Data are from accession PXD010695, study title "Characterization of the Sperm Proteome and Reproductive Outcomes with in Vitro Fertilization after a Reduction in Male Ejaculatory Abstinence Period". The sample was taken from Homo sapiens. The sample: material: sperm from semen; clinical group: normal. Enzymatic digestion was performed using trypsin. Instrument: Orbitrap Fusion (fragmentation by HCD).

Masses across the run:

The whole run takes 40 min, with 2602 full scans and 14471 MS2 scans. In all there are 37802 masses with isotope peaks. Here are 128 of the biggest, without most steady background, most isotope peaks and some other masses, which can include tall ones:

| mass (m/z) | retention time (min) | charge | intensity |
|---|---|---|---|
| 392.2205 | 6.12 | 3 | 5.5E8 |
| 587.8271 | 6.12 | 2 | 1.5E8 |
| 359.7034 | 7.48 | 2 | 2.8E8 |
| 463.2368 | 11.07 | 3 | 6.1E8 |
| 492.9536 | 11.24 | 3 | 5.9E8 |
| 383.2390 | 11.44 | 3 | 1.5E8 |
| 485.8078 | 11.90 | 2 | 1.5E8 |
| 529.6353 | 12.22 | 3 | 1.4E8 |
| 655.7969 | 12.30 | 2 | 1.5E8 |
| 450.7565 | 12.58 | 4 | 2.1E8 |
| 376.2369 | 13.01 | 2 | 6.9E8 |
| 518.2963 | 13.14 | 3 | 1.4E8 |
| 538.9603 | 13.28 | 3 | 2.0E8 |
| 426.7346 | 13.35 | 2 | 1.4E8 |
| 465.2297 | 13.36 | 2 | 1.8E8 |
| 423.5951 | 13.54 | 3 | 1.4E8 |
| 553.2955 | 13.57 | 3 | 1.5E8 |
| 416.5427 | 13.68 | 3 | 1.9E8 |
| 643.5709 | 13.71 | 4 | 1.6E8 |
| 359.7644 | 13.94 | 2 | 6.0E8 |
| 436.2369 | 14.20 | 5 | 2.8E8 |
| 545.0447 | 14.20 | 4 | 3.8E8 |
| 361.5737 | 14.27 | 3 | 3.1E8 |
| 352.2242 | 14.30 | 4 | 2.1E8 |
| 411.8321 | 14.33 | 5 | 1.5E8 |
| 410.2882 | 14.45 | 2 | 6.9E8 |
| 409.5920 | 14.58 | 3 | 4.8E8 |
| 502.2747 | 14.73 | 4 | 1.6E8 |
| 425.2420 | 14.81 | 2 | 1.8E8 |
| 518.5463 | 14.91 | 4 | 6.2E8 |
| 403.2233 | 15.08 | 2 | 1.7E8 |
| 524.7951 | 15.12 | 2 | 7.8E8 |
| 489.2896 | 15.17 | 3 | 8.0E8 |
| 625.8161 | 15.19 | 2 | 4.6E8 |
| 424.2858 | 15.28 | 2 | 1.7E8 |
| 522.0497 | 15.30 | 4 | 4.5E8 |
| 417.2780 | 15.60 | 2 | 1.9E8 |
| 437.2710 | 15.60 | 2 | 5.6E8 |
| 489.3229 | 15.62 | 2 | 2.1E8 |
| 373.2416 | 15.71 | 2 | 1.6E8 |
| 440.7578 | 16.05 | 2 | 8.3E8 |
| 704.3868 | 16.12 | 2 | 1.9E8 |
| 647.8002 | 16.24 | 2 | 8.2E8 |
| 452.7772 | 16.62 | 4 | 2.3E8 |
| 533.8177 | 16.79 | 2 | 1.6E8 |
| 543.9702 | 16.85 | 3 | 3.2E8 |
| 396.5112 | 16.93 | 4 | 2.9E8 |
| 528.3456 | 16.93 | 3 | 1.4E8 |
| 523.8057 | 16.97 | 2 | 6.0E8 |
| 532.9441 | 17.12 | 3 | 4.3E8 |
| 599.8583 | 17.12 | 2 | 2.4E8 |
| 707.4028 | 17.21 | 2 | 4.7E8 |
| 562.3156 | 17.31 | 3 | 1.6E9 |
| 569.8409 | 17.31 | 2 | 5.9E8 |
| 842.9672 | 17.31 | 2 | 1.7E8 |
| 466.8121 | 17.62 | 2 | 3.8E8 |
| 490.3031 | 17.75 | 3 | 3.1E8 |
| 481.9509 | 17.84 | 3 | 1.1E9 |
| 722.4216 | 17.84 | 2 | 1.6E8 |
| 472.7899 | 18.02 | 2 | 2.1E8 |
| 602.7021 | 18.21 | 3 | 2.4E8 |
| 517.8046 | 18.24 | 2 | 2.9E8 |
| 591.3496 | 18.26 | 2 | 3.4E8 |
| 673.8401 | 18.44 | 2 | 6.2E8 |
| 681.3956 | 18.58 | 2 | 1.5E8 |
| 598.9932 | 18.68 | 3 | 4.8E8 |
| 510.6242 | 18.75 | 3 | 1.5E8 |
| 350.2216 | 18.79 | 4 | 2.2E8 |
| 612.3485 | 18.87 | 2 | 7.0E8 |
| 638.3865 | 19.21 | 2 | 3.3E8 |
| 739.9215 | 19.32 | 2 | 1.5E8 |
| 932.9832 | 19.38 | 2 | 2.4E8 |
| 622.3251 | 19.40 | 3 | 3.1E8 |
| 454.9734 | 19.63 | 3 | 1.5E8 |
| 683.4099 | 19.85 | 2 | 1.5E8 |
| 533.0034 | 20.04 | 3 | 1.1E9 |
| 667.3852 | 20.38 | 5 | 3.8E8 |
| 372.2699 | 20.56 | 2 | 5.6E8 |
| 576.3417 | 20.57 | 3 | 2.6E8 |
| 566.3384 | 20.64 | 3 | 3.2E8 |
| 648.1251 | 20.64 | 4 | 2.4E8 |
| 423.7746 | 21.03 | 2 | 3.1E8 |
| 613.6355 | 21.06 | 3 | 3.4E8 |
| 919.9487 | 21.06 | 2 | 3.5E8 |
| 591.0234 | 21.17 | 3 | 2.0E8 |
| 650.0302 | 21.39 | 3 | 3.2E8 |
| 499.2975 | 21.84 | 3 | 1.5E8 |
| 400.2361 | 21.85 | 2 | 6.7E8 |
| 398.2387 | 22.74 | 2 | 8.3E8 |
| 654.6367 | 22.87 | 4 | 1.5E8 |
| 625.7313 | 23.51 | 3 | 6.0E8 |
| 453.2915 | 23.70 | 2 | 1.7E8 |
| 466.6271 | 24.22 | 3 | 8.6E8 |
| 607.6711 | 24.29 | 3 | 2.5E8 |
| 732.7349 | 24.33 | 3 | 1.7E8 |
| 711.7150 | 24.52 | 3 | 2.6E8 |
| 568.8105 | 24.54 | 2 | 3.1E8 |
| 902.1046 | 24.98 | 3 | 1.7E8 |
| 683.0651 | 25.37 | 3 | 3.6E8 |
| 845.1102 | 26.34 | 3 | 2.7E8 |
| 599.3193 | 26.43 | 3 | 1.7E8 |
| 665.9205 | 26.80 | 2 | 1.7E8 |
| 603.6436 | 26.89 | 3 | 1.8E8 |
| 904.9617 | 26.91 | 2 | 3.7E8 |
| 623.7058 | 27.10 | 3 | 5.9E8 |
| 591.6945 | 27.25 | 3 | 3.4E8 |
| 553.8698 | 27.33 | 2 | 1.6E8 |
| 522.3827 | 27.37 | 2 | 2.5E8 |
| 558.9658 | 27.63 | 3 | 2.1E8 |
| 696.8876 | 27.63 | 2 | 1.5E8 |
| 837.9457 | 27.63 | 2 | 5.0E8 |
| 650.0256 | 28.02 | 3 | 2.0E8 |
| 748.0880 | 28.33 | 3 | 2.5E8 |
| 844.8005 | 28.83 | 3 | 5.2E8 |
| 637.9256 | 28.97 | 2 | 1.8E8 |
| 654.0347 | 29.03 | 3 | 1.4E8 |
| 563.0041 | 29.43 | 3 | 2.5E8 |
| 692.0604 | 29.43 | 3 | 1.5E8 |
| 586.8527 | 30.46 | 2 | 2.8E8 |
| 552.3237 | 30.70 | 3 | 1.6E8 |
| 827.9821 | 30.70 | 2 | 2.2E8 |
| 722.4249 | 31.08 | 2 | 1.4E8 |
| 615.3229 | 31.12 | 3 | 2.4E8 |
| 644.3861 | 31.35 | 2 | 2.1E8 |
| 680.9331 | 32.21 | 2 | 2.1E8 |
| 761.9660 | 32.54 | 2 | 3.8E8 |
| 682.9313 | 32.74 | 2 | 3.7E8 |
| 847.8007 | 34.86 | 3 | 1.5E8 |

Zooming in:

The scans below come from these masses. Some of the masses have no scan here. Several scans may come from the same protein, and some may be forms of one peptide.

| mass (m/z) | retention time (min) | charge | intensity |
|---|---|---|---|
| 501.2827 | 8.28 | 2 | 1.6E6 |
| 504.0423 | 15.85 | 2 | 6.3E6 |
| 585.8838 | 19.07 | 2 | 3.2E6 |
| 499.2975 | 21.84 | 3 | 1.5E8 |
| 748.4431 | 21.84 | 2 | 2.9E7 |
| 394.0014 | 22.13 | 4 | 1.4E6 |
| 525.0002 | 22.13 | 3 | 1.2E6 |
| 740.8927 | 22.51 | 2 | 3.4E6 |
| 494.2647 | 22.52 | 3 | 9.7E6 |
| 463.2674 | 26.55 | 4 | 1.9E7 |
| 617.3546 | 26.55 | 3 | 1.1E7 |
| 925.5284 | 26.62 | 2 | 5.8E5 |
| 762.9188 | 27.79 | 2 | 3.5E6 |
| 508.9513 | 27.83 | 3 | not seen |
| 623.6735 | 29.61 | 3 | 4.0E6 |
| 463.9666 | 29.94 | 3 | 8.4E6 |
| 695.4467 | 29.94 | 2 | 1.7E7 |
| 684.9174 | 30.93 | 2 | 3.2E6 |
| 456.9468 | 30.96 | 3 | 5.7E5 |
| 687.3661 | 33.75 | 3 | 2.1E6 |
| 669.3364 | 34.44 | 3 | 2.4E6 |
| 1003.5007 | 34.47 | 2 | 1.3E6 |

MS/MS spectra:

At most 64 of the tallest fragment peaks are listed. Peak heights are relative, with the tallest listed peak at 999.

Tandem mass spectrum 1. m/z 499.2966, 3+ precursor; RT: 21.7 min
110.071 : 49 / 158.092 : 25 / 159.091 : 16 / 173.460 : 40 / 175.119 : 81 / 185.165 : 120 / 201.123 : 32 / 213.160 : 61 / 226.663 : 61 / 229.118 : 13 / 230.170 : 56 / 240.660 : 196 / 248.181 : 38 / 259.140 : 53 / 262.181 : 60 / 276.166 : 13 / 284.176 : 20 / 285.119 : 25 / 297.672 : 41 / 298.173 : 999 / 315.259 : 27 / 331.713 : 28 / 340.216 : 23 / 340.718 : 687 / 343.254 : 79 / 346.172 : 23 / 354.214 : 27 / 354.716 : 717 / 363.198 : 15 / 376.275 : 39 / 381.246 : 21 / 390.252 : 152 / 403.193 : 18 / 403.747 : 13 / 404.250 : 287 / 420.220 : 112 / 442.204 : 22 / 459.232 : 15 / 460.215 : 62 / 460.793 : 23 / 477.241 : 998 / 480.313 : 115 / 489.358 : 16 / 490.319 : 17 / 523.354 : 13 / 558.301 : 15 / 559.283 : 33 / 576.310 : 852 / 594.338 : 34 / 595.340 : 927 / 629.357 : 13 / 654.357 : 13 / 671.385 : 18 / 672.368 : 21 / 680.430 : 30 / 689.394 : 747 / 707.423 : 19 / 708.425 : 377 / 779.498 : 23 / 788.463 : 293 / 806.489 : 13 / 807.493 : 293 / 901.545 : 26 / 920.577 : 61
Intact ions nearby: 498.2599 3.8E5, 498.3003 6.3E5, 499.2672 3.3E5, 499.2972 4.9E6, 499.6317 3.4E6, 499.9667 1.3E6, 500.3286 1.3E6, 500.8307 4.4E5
Call: (+229.16)-IHDIVLVGGSTR (confidence 55%) / (+229.16)-IHDLVLVGGSTR (confidence 45%)
The I/L forms fit the peaks equally well.
Fragment assignments (best match):
b3 2+: 298.173
y5: 477.241
b3: 595.340
y6: 576.310
y7: 689.394
b4 2+: 354.716
b4: 708.425
b5: 807.493
y8: 788.463
b5 2+: 404.250
b2 2+: 240.660
int IV-CO: 185.165
b2: 480.313
y4: 420.220
y1: 175.119
b1: 343.254
y5-NH3: 460.215
int IV: 213.160
b6: 920.577
whole tag: 230.170
y2-NH3: 259.140
imm. H: 110.071
y6-NH3: 559.283
int DI-CO: 201.123
a4: 680.430
a1: 315.259
y9: 901.545
y1-NH3: 158.092
b6 2+: 460.793
y3-NH3: 346.172
a5: 779.498
y7-NH3: 672.368
y4-NH3: 403.193
y7-H2O: 671.385
y3: 363.198
y6-H2O: 558.301
y5-H2O: 459.232
int DI: 229.118
y2: 276.166

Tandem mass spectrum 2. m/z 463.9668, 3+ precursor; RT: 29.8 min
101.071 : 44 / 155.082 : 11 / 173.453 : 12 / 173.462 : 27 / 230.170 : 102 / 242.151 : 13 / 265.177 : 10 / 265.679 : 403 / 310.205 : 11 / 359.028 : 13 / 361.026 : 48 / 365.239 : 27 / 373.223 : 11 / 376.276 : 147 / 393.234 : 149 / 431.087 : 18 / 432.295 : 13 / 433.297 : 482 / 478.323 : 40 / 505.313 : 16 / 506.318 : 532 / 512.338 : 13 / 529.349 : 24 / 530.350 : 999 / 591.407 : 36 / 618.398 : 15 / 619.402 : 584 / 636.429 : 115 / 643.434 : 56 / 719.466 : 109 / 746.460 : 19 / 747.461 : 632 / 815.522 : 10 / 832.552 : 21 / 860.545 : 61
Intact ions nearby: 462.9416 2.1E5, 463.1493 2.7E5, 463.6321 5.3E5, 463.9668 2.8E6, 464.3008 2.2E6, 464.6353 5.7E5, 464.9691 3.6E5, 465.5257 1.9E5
Call: (+229.16)-YLLQLPGK(+229.16) (confidence 99%)
Fragment assignments:
y3: 530.350
b4: 747.461
b3: 619.402
b2: 506.318
y2: 433.297
y3 2+: 265.679
b1: 393.234
y1: 376.276
a4: 719.466
whole tag: 230.170
b5: 860.545
y4: 643.434
imm. Q: 101.071
a2: 478.323
a3: 591.407
a1: 365.239
a5: 832.552
int LQ: 242.151
y3-H2O: 512.338
int PG: 155.082

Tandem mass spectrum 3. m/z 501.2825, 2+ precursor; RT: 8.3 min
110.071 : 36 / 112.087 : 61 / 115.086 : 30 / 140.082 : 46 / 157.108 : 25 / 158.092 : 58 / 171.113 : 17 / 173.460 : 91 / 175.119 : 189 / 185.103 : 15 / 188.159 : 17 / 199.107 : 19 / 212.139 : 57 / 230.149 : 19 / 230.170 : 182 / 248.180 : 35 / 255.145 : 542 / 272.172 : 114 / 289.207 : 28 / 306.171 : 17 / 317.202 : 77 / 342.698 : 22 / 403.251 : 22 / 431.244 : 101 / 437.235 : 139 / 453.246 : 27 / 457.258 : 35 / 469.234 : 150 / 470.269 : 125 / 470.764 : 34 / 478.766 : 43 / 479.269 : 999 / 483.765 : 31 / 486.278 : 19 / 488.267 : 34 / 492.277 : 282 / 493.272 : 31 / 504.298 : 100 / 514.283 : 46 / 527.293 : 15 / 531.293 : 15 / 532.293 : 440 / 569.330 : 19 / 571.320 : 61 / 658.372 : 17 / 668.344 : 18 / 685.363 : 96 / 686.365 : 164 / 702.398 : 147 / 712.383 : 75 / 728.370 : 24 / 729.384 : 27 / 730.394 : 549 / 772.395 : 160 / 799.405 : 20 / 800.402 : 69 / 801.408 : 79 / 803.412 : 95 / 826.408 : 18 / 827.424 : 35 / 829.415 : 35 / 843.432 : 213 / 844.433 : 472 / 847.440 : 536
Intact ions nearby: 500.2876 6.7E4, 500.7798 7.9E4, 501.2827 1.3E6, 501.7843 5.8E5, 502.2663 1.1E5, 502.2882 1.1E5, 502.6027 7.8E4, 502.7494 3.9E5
Call: (+229.16)-SNTPTPR (confidence 98%)
Fragment assignments:
b5: 730.394
y2-NH3: 255.145
b3: 532.293
p-H2O 2+: 492.277
y1: 175.119
whole tag: 230.170
a5: 702.398
y4: 470.269
y2: 272.172
b2: 431.244
a3: 504.298
y6: 685.363
b1: 317.202
b5-H2O: 712.383
y5: 571.320
imm. R-NH3: 112.087
y1-NH3: 158.092
b3-H2O: 514.283
a1: 289.207
y4-NH3: 453.246
y1-H2O: 157.108
a2: 403.251
int TP: 199.107
int TP-CO: 171.113

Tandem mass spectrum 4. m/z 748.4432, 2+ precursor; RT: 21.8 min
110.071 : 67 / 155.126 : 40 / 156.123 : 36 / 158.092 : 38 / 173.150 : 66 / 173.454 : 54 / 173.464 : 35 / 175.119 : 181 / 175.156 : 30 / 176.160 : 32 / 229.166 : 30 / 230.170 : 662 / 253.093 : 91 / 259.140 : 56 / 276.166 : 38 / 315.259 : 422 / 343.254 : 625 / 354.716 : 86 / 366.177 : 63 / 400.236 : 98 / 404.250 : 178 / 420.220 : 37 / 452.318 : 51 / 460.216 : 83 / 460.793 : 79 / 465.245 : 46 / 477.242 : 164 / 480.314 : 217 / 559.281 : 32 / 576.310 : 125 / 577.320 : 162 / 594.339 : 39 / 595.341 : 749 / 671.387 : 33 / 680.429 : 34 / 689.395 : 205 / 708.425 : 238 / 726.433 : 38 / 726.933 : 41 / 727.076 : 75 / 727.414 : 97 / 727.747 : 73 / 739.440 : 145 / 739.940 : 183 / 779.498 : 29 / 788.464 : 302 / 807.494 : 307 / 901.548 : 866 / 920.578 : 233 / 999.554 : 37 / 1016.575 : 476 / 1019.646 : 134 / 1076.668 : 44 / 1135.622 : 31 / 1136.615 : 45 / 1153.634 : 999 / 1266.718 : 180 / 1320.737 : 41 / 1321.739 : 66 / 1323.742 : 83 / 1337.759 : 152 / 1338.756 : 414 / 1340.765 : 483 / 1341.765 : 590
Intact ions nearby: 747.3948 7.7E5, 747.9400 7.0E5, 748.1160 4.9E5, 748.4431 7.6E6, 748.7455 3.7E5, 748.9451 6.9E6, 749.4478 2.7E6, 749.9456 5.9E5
Call: (+229.16)-IHDIVLVGGSTR (confidence 55%) / (+229.16)-IHDLVLVGGSTR (confidence 45%)
The I/L forms fit the peaks equally well.
Fragment assignments (best match):
y11: 1153.634
y9: 901.548
b3: 595.341
whole tag: 230.170
b1: 343.254
y10: 1016.575
a1: 315.259
b5: 807.494
y8: 788.464
b4: 708.425
b6: 920.578
b2: 480.314
y7: 689.395
p-H2O 2+ iso1: 739.940
y1: 175.119
y5: 477.242
y11 2+: 577.320
p-H2O 2+: 739.440
b7: 1019.646
y6: 576.310
int HD: 253.093
y5-NH3: 460.216
b6 2+: 460.793
imm. H: 110.071
int HDI: 366.177
y2-NH3: 259.140
a2: 452.318
int HDIV: 465.245
y11-NH3: 1136.615
b8: 1076.668
y2: 276.166
y1-NH3: 158.092
y4: 420.220
y10-NH3: 999.554
a4: 680.429
y7-H2O: 671.387
y6-NH3: 559.281
y11-H2O: 1135.622
a5: 779.498

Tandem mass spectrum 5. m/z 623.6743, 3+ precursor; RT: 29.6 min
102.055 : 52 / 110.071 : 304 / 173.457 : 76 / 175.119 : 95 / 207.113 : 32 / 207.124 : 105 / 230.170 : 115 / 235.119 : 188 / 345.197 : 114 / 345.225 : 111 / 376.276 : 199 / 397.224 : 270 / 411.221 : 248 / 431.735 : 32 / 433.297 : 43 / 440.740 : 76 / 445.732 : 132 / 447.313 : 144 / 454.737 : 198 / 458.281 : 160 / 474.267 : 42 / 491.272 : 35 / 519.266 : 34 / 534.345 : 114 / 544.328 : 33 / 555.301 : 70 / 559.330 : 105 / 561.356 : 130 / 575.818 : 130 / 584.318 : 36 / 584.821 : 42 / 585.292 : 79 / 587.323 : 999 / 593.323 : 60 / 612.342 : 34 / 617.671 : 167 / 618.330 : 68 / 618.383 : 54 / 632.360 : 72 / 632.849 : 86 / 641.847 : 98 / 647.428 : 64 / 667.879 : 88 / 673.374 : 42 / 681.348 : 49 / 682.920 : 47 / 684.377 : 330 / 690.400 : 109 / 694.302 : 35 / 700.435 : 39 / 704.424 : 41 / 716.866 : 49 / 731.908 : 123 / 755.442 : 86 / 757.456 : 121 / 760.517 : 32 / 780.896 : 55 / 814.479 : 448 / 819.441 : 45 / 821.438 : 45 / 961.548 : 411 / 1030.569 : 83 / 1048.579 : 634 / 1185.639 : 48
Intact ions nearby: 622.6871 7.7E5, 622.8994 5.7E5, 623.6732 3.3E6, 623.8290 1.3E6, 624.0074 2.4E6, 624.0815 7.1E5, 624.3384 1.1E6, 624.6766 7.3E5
Call: (+229.16)-DLEPHSFGGLLEGIR (confidence 99%)
Fragment assignments:
b3: 587.323
y10: 1048.579
y8: 814.479
y9: 961.548
b4: 684.377
imm. H: 110.071
b5 2+: 411.221
b6 2+: 454.737
int PH: 235.119
p-H2O 3+: 617.671
b2: 458.281
b6-H2O 2+: 445.732
y7: 757.456
whole tag: 230.170
b1: 345.197
y3: 345.225
int PH-CO: 207.124
a3: 559.330
y1: 175.119
y12-H2O 2+: 632.849
y10-H2O: 1030.569
b9 2+: 585.292
y11 2+: 593.323
imm. E: 102.055
y11: 1185.639
b5: 821.438
y11-H2O 2+ iso1: 584.821
y4: 474.267
y6: 700.435
y11-H2O 2+: 584.318
b7-H2O 2+: 519.266

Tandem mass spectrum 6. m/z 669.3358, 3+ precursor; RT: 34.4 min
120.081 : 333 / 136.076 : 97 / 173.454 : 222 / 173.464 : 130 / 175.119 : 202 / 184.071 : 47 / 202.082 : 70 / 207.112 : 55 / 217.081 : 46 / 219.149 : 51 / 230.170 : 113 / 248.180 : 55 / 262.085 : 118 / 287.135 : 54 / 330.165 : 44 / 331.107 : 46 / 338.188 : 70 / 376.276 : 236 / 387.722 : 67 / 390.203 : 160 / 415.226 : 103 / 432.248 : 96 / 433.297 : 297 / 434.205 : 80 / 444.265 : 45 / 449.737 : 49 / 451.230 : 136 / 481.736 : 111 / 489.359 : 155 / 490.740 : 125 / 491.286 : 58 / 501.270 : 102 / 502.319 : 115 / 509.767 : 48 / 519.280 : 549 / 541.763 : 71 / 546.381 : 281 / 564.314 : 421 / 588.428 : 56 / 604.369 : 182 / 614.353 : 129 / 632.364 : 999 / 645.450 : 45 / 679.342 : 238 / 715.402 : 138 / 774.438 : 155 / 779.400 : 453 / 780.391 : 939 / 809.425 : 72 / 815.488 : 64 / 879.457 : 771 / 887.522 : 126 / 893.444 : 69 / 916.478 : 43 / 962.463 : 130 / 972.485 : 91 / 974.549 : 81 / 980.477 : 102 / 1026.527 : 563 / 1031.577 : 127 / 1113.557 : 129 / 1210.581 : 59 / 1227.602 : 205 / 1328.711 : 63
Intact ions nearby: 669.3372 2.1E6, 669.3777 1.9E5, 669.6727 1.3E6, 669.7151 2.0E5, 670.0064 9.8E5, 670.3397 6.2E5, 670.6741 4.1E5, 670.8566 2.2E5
Call: (+229.16)-AMSIM(+15.99)NSFVTDIFER (confidence 99%)
Fragment assignments:
b4: 632.364
y6: 780.391
y7: 879.457
y8: 1026.527
b3: 519.280
b5: 779.400
y4: 564.314
imm. F: 120.081
y5: 679.342
y10: 1227.602
y1: 175.119
a4: 604.369
int IFE: 390.203
b5-CH4SO: 715.402
y3: 451.230
b7-H2O: 962.463
y9: 1113.557
b4-H2O: 614.353
int M(+15.99)N: 262.085
whole tag: 230.170
b7: 980.477
b3-H2O: 501.270
b2: 432.248
y3-NH3: 434.205
int NS: 202.082
b6: 893.444
y10-NH3: 1210.581
a3: 491.286
y2-NH3: 287.135
int NS-H2O: 184.071
int TD: 217.081
int TDI: 330.165
b7-CH4SO: 916.478

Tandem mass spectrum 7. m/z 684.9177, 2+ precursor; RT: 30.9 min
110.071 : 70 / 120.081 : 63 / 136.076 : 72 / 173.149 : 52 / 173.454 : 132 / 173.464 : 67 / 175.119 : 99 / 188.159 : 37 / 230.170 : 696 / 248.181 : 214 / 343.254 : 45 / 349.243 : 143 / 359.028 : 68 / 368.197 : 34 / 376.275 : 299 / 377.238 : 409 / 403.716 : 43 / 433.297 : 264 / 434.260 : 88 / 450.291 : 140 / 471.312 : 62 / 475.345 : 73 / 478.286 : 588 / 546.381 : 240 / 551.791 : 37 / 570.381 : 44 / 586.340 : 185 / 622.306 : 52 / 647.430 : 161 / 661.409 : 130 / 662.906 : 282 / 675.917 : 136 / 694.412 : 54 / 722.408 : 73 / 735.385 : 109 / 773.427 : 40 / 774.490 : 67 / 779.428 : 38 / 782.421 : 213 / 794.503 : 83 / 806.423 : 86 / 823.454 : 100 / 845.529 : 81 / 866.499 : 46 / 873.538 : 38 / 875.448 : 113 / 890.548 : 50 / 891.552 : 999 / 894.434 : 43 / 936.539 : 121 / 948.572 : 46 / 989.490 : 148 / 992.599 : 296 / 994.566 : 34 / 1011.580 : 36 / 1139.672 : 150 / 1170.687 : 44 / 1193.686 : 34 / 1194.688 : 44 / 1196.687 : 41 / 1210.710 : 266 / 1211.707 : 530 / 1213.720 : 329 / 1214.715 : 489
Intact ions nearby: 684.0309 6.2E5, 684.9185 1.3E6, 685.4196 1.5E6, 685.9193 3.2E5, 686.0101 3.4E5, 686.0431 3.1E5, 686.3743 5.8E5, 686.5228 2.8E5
Call: (+229.16)-FTPFTLGK(+229.16) (confidence 99%)
Fragment assignments:
y6: 891.552
whole tag: 230.170
b2: 478.286
b1: 377.238
y1: 376.275
y7: 992.599
y2: 433.297
y3: 546.381
y4: 647.430
a1: 349.243
a2: 450.291
p-H2O 2+: 675.917
b6: 936.539
b5: 823.454
y5: 794.503
b4: 722.408
imm. F: 120.081
a4: 694.412
y6-H2O: 873.538

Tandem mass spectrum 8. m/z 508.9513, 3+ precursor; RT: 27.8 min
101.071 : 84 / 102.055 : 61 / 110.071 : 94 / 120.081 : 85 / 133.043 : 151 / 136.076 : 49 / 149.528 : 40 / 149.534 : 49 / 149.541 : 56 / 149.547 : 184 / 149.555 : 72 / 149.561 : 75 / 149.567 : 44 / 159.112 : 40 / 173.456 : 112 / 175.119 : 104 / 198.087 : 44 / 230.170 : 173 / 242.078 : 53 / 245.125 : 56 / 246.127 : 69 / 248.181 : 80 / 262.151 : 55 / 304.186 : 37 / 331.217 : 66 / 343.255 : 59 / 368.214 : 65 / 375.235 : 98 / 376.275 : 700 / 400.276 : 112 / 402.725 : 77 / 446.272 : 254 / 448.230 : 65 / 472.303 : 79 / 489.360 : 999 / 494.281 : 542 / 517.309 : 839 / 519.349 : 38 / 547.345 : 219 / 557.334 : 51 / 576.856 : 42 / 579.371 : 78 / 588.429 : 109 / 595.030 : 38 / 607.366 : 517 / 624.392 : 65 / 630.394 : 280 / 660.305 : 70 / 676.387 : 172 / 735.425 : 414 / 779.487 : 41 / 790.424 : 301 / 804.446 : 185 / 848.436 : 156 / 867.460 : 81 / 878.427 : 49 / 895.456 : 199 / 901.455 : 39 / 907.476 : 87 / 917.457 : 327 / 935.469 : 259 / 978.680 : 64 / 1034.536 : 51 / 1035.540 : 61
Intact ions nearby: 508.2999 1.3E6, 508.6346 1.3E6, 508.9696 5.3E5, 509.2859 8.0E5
Call: (+229.16)-TYIQC(+57.02)IAAISR (confidence 99%)
Fragment assignments:
y5: 517.309
b2: 494.281
b3: 607.366
b4: 735.425
y7: 790.424
y6: 630.394
y4: 446.272
b5: 895.456
whole tag: 230.170
imm. C(cam): 133.043
y1: 175.119
y3: 375.235
imm. Q: 101.071
a5: 867.460
a3: 579.371
b1: 331.217
y2-NH3: 245.125
y2: 262.151
imm. Y: 136.076
b5-NH3: 878.427
y8-NH3: 901.455
Probably mixed in: (+229.16)-LGFEDGSVLK(+229.16)/3 at m/z 508.30, with y1 376.275, b2 400.276, y2 489.360, b3 547.345, y3 588.429, b4 676.387, b6 848.436, b7 935.469, b8 1034.536

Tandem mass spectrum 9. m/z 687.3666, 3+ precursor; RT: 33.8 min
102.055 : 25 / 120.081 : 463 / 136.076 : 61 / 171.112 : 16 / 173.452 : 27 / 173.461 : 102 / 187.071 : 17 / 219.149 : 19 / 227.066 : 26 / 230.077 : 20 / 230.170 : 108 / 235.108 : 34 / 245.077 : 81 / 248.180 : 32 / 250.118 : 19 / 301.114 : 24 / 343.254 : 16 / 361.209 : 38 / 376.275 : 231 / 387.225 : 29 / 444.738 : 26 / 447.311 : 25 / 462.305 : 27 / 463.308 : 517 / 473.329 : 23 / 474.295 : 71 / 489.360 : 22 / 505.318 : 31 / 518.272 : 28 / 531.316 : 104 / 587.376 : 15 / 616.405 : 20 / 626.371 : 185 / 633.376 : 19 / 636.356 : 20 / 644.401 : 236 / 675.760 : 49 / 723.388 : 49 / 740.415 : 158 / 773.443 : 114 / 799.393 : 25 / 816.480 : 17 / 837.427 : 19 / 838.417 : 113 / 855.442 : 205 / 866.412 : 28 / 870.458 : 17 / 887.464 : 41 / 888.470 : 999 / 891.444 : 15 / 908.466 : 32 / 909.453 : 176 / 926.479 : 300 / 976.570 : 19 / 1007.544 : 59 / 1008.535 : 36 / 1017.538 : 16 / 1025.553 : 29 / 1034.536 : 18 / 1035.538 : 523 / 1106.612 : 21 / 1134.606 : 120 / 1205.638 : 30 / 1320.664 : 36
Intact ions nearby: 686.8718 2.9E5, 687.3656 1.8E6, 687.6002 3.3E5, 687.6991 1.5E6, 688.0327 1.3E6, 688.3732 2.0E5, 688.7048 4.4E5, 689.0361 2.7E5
Call: (+229.16)-MIGLEDFVADNYSK(+229.16) (confidence 99%)
Fragment assignments:
b6: 888.470
b7: 1035.538
y2: 463.308
imm. F: 120.081
y6: 926.479
b4: 644.401
y1: 376.275
y5: 855.442
y3: 626.371
y6-NH3: 909.453
y4: 740.415
b8: 1134.606
b5: 773.443
y5-NH3: 838.417
whole tag: 230.170
b3: 531.316
int ED: 245.077
b2: 474.295
imm. Y: 136.076
y7-H2O: 1007.544
y4-NH3: 723.388
b1: 361.209
b10: 1320.664
y6-H2O: 908.466
b9: 1205.638
y7: 1025.553
int ED-H2O: 227.066
imm. E: 102.055
int ADN: 301.114
a8: 1106.612
a4: 616.405
int DN: 230.077
y5-H2O: 837.427
int AD: 187.071
b6-H2O: 870.458
int IG: 171.112

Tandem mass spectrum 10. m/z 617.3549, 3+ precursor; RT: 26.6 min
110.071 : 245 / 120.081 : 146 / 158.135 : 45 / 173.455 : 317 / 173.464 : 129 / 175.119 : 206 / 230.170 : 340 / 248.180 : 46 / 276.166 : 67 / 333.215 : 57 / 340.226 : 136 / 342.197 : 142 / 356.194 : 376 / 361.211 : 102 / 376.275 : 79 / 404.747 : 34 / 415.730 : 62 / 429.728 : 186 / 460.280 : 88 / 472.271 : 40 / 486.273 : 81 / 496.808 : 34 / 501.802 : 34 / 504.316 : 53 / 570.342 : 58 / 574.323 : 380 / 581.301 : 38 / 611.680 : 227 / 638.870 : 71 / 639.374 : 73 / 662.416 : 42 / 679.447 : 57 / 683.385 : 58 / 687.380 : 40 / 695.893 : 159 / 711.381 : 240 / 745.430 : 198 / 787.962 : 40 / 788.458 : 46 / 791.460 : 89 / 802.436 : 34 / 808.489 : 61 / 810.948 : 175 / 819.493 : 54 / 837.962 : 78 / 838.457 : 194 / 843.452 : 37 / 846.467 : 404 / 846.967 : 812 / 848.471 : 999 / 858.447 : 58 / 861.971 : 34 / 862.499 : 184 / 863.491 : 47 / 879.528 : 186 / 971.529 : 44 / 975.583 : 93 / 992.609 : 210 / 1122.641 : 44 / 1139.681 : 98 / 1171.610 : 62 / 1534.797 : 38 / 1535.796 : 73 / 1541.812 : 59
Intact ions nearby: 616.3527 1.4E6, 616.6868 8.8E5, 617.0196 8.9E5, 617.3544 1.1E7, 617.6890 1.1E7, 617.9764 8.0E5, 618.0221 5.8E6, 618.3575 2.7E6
Call: (+229.16)-MVNHFIAEFK(+229.16)R (confidence 99%)
Fragment assignments:
b3: 574.323
b4 2+: 356.194
whole tag: 230.170
imm. H: 110.071
b4: 711.381
p-NH3 3+: 611.680
y6: 992.609
y1: 175.119
y10 2+: 745.430
y5: 879.528
b5 2+: 429.728
y5-NH3: 862.499
y9 2+: 695.893
imm. F: 120.081
y3 2+: 340.226
b1: 361.211
y7: 1139.681
y6-NH3: 975.583
y4-NH3: 791.460
b2: 460.280
b6 2+: 486.273
y8 2+ iso1: 639.374
y8 2+: 638.870
b8: 1171.610
y4: 808.489
b5: 858.447
y7 2+: 570.342
a4: 683.385
y3: 679.447
a1: 333.215
y7-NH3: 1122.641
b6: 971.529
y3-NH3: 662.416
y9-NH3 2+: 687.380
y4 2+: 404.747
y6 2+: 496.808

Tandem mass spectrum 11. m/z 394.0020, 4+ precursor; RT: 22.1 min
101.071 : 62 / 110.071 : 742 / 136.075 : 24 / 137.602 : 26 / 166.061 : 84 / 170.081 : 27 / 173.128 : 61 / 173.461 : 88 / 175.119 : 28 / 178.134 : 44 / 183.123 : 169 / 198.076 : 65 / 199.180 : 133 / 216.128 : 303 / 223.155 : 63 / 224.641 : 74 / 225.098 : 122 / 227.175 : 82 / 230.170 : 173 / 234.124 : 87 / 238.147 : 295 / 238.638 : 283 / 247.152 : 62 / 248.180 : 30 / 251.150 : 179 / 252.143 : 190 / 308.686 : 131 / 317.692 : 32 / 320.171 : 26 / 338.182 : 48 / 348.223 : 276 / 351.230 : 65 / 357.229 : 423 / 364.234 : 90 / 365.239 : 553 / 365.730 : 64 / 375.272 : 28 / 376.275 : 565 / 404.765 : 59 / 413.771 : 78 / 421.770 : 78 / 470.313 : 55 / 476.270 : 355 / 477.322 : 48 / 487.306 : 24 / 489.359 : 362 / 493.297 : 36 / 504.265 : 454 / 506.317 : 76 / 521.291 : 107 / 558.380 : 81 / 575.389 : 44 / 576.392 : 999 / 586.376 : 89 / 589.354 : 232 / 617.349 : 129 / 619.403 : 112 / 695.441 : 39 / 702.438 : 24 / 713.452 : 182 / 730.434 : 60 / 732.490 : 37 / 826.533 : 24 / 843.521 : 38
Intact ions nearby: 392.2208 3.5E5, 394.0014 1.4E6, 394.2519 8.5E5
Call: (+229.16)-QYLLLHSLK(+229.16) (confidence 99%)
Fragment assignments:
y3: 576.392
imm. H: 110.071
y1: 376.275
b2-NH3: 504.265
y4 2+: 357.229
y2: 489.359
y4-H2O 2+: 348.223
y4: 713.452
int LH: 251.150
whole tag: 230.170
int LL-CO: 199.180
b3-NH3: 617.349
int HS: 225.098
b2: 521.291
int LLH: 364.234
int LL: 227.175
y3-H2O: 558.380
y5 2+: 413.771
int LH-CO: 223.155
imm. Q: 101.071
b4-NH3: 730.434
y5-H2O 2+: 404.765
y6 2+: 470.313
int LHS: 338.182
int LLLH: 477.322
y4-H2O: 695.441
b5-NH3: 843.521
a2: 493.297
int LHS-H2O: 320.171
y5: 826.533
imm. Y: 136.075

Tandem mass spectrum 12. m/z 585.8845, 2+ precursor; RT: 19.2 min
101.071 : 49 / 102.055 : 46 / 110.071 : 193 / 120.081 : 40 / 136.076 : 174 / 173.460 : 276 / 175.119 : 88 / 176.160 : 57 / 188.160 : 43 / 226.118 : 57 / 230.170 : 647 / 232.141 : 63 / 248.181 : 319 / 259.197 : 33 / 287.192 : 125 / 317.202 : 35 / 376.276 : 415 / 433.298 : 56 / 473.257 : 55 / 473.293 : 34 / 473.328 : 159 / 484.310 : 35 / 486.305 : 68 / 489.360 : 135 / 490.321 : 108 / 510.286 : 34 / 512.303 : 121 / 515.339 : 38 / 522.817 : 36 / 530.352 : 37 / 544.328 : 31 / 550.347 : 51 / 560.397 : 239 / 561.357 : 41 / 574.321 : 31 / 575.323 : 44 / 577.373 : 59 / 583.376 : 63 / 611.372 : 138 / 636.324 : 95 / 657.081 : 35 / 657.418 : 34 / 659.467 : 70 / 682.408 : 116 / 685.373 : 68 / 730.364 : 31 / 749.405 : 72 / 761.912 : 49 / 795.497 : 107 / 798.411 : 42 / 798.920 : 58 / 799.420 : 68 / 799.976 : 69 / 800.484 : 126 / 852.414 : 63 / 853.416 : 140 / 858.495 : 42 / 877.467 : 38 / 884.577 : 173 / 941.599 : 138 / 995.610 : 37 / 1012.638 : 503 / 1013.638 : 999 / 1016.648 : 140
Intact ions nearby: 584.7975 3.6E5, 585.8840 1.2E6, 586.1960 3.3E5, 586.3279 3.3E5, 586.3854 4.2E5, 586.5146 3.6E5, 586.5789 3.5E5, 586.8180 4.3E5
Call: (+229.16)-GPQVALK(+229.16) (confidence 98%)
Fragment assignments:
whole tag: 230.170
y1: 376.276
y3: 560.397
y6: 884.577
b4: 611.372
y2: 489.360
b1: 287.192
b3: 512.303
b5: 682.408
b6: 795.497
y4: 659.467
a4: 583.376
p-NH3 2+: 577.373
imm. Q: 101.071
a3: 484.310
a1: 259.197

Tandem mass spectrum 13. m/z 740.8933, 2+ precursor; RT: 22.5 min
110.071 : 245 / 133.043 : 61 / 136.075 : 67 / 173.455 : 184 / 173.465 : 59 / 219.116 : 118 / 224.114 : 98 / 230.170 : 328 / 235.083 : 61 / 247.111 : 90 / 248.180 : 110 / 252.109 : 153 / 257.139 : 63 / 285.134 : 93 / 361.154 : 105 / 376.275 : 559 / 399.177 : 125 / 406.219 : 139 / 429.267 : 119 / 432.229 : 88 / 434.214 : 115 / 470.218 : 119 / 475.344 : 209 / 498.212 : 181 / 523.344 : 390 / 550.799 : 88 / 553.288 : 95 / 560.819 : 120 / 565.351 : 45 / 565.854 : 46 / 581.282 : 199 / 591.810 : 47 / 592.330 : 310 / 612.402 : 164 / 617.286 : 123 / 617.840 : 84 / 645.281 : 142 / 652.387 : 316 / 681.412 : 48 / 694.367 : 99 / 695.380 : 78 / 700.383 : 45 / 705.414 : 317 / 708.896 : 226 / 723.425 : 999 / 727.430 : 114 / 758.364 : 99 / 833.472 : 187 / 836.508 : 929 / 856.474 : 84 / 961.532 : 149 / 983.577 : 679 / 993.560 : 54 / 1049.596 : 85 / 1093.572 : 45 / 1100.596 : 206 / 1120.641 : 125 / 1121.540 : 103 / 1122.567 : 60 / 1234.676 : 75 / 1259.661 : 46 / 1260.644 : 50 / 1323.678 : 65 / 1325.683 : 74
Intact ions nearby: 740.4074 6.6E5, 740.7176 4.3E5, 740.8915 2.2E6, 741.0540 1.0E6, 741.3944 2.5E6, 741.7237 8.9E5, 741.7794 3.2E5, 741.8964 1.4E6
Call: M(+15.99)VNHFIAEFK(+229.16) (confidence 99%)
Fragment assignments:
y4: 723.425
y5: 836.508
y6: 983.577
y1: 376.275
y2: 523.344
whole tag: 230.170
y4-H2O: 705.414
y3: 652.387
imm. H: 110.071
p-CH4SO 2+: 708.896
b5-CH4SO: 581.282
b4: 498.212
int NH: 252.109
b5: 645.281
y7: 1120.641
int NHF: 399.177
a5: 617.286
y7 2+: 560.819
a4: 470.218
a2: 219.116
b4-CH4SO: 434.214
b3: 361.154
b6: 758.364
b6-CH4SO: 694.367
int NH-CO: 224.114
int HF: 285.134
b2: 247.111
y8 2+: 617.840
y8: 1234.676
int HF-CO: 257.139

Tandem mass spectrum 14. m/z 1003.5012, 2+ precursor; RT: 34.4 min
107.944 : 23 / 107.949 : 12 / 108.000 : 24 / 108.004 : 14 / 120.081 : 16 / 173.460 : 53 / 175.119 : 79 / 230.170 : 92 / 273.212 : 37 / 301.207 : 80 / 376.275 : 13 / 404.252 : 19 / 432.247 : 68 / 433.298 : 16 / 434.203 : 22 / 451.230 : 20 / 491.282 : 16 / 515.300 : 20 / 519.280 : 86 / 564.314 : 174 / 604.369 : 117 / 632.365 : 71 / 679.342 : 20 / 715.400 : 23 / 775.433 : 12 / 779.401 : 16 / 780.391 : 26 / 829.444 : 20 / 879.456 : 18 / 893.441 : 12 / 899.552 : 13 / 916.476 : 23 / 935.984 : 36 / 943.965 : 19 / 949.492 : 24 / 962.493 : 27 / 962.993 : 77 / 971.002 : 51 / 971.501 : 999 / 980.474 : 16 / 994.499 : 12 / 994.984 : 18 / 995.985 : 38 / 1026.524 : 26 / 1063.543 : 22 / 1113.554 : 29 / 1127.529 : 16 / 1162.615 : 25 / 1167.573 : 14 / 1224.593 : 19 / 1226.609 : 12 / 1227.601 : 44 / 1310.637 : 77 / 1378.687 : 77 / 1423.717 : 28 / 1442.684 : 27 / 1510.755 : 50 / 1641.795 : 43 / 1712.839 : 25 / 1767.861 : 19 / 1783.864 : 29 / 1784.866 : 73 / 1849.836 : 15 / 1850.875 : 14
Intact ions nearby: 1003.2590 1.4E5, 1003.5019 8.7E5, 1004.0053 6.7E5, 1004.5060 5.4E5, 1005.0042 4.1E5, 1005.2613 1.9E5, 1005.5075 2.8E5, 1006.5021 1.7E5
The same neutral mass as scan 6, in a different charge state and at about the same time. Shared peaks include scan 6's y3, y4, y5, y6, y7, y8, y9 and y10.
Call: (+229.16)-AMSIM(+15.99)NSFVTDIFER (confidence 99%)
Fragment assignments:
p-CH4SO 2+: 971.501
y4: 564.314
a4: 604.369
whole tag: 230.170
b3: 519.280
b1: 301.207
y1: 175.119
b10-NH3: 1310.637
b11-CH4SO: 1378.687
b4: 632.365
b2: 432.247
y13-CH4SO: 1510.755
y10: 1227.601
y14-CH4SO: 1641.795
a1: 273.212
y9: 1113.554
y12-CH4SO: 1423.717
b11: 1442.684
y8: 1026.524
y6: 780.391
b9-CH4SO: 1162.615
b7-CH4SO: 916.476
b5-CH4SO: 715.400
b8-CH4SO: 1063.543
y3-NH3: 434.203
y5: 679.342
y3: 451.230
b6-CH4SO: 829.444
a2: 404.252
p-NH3 2+: 994.984
y7: 879.456
b5: 779.401
b7: 980.474
a3: 491.282
imm. F: 120.081
b6: 893.441
p-H2O 2+: 994.499
b9: 1226.609

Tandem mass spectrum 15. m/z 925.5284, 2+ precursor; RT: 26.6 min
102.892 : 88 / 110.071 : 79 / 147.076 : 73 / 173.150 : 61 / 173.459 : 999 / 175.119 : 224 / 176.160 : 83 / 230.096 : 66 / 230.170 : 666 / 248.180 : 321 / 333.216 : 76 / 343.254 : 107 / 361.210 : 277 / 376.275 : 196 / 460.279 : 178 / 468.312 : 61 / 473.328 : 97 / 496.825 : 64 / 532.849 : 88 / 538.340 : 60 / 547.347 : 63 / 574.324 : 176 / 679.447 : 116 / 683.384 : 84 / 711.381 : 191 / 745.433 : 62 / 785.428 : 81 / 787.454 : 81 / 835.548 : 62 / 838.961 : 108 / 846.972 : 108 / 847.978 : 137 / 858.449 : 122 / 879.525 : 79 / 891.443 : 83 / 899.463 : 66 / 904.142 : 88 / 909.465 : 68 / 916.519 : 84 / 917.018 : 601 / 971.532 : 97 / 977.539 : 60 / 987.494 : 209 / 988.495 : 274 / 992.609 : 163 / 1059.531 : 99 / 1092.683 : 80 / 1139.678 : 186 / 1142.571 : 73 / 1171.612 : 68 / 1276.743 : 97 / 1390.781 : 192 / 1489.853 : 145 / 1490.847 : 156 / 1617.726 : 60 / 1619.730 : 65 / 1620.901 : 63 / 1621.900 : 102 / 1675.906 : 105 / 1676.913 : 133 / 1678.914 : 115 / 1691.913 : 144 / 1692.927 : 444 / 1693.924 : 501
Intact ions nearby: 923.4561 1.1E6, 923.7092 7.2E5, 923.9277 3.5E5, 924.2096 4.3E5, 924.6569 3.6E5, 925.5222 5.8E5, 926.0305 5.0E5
Same neutral mass as scan 10, at another charge and at about the same time. Recurring here: scan 10's b6, b8, y1, y3, y5, y6, y7 and y10 2+.
Call: (+229.16)-MVNHFIAEFK(+229.16)R (confidence 99%)
Fragment assignments:
whole tag: 230.170
p-NH3 2+: 917.018
b1: 361.210
y1: 175.119
y9: 1390.781
b4: 711.381
y7: 1139.678
b2: 460.279
b3: 574.324
y6: 992.609
y10 iso1: 1490.847
y10: 1489.853
b5: 858.449
y3: 679.447
y8: 1276.743
b6: 971.532
a4: 683.384
p-H2O 2+: 916.519
imm. H: 110.071
y5: 879.525
a1: 333.216
b8: 1171.612
y10 2+: 745.433

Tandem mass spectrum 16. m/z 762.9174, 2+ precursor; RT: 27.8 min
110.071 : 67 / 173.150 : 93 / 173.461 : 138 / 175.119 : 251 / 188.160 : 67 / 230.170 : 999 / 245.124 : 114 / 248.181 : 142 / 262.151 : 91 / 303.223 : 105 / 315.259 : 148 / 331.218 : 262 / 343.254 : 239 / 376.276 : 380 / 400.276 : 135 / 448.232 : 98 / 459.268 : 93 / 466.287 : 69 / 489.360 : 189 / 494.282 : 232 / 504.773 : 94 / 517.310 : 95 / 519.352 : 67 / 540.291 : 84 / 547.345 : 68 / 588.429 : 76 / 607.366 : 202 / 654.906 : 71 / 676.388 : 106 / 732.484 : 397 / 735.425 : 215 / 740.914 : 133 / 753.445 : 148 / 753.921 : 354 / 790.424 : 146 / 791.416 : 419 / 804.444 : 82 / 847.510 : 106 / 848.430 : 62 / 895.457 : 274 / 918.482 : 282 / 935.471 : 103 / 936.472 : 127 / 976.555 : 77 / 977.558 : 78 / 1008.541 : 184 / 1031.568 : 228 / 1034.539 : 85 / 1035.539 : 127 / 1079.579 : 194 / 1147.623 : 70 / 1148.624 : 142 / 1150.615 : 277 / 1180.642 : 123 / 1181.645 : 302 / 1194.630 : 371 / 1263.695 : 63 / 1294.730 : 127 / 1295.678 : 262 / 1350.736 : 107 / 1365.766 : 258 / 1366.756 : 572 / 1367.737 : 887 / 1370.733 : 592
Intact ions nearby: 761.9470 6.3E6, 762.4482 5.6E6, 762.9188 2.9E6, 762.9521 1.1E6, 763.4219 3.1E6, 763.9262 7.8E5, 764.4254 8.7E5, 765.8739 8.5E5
Same neutral mass as scan 8, in a different charge state and at about the same time. The peaks in common include that scan's b2, b3, b4, b5, y1, y2, y5 and y7.
Call: (+229.16)-TYIQC(+57.02)IAAISR (confidence 90%)
Fragment assignments:
whole tag: 230.170
y10: 1194.630
p-H2O 2+: 753.921
y8: 918.482
b8: 1150.615
b5: 895.457
b1: 331.218
y1: 175.119
b2: 494.282
y9: 1031.568
b4: 735.425
b3: 607.366
b7: 1079.579
b6: 1008.541
y7: 790.424
y2-NH3: 245.124
b10: 1350.736
a1: 303.223
y5: 517.310
y2: 262.151
a2: 466.287
b9: 1263.695
Probably mixed in: (+229.16)-LGFEDGSVLK(+229.16)/2 at m/z 761.95, with y1 376.276, b2 400.276, y2 489.360, b3 547.345, y3 588.429, b4 676.388, y5 732.484, b5 791.416, y6 847.510, b7 935.471, y7 976.555, b8 1034.539, b9 1147.623, y9 1180.642

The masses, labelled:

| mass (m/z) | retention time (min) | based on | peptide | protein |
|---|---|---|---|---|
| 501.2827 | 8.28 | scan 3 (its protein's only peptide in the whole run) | (+229.16)-SNTPTPR | TLE4 (or a close relative) (rests on one peptide) |
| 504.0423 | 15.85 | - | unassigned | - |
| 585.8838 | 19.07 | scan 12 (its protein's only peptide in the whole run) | (+229.16)-GPQVALK(+229.16) | AHNAK (rests on one peptide) |
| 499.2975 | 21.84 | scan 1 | (+229.16)-IHDIVLVGGSTR (I or L uncertain) | HSPA8 (or a close relative) |
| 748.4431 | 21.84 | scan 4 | (+229.16)-IHDIVLVGGSTR (I or L uncertain) | HSPA8 (or a close relative) |
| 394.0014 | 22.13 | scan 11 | (+229.16)-QYLLLHSLK(+229.16) | CAND1 |
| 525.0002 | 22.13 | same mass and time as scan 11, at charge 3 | (+229.16)-QYLLLHSLK(+229.16) | CAND1 |
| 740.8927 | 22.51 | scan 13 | M(+15.99)VNHFIAEFK(+229.16) | HSPA8 |
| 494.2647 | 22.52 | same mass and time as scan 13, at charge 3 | M(+15.99)VNHFIAEFK(+229.16) | HSPA8 |
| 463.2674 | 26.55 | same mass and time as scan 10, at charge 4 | (+229.16)-MVNHFIAEFK(+229.16)R | HSPA8 |
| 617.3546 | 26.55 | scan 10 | (+229.16)-MVNHFIAEFK(+229.16)R | HSPA8 |
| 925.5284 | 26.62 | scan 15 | (+229.16)-MVNHFIAEFK(+229.16)R | HSPA8 |
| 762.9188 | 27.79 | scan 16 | (+229.16)-TYIQC(+57.02)IAAISR | CAND1 |
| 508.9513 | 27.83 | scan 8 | (+229.16)-TYIQC(+57.02)IAAISR | CAND1 |
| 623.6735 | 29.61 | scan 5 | (+229.16)-DLEPHSFGGLLEGIR | TSC22D4 |
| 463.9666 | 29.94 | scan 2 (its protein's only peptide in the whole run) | (+229.16)-YLLQLPGK(+229.16) | GGPS1 (rests on one peptide) |
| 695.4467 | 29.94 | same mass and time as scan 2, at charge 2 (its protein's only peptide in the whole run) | (+229.16)-YLLQLPGK(+229.16) | GGPS1 (rests on one peptide) |
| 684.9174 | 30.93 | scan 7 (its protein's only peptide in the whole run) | (+229.16)-FTPFTLGK(+229.16) | EFNA1 (rests on one peptide) |
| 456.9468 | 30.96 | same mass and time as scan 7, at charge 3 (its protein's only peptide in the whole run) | (+229.16)-FTPFTLGK(+229.16) | EFNA1 (rests on one peptide) |
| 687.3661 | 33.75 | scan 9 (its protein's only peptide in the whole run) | (+229.16)-MIGLEDFVADNYSK(+229.16) | FGGY (rests on one peptide) |
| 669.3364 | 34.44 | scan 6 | (+229.16)-AMSIM(+15.99)NSFVTDIFER | H2BC1 |
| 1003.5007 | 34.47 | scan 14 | (+229.16)-AMSIM(+15.99)NSFVTDIFER | H2BC1 |

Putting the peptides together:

- Scans 1, 4, 10, 13 and 15: 3 peptides of Heat shock cognate 71 kDa protein (HSPA8, P11142). These scans cover residues 237-247 and 331-342 of its 646 residues. 1 of the peptides could also come from a close relative.
- Scans 8, 11 and 16: 2 peptides of Cullin-associated NEDD8-dissociated protein 1 (CAND1, Q86VP6). These scans cover residues 233-243 and 906-914 of its 1230 residues.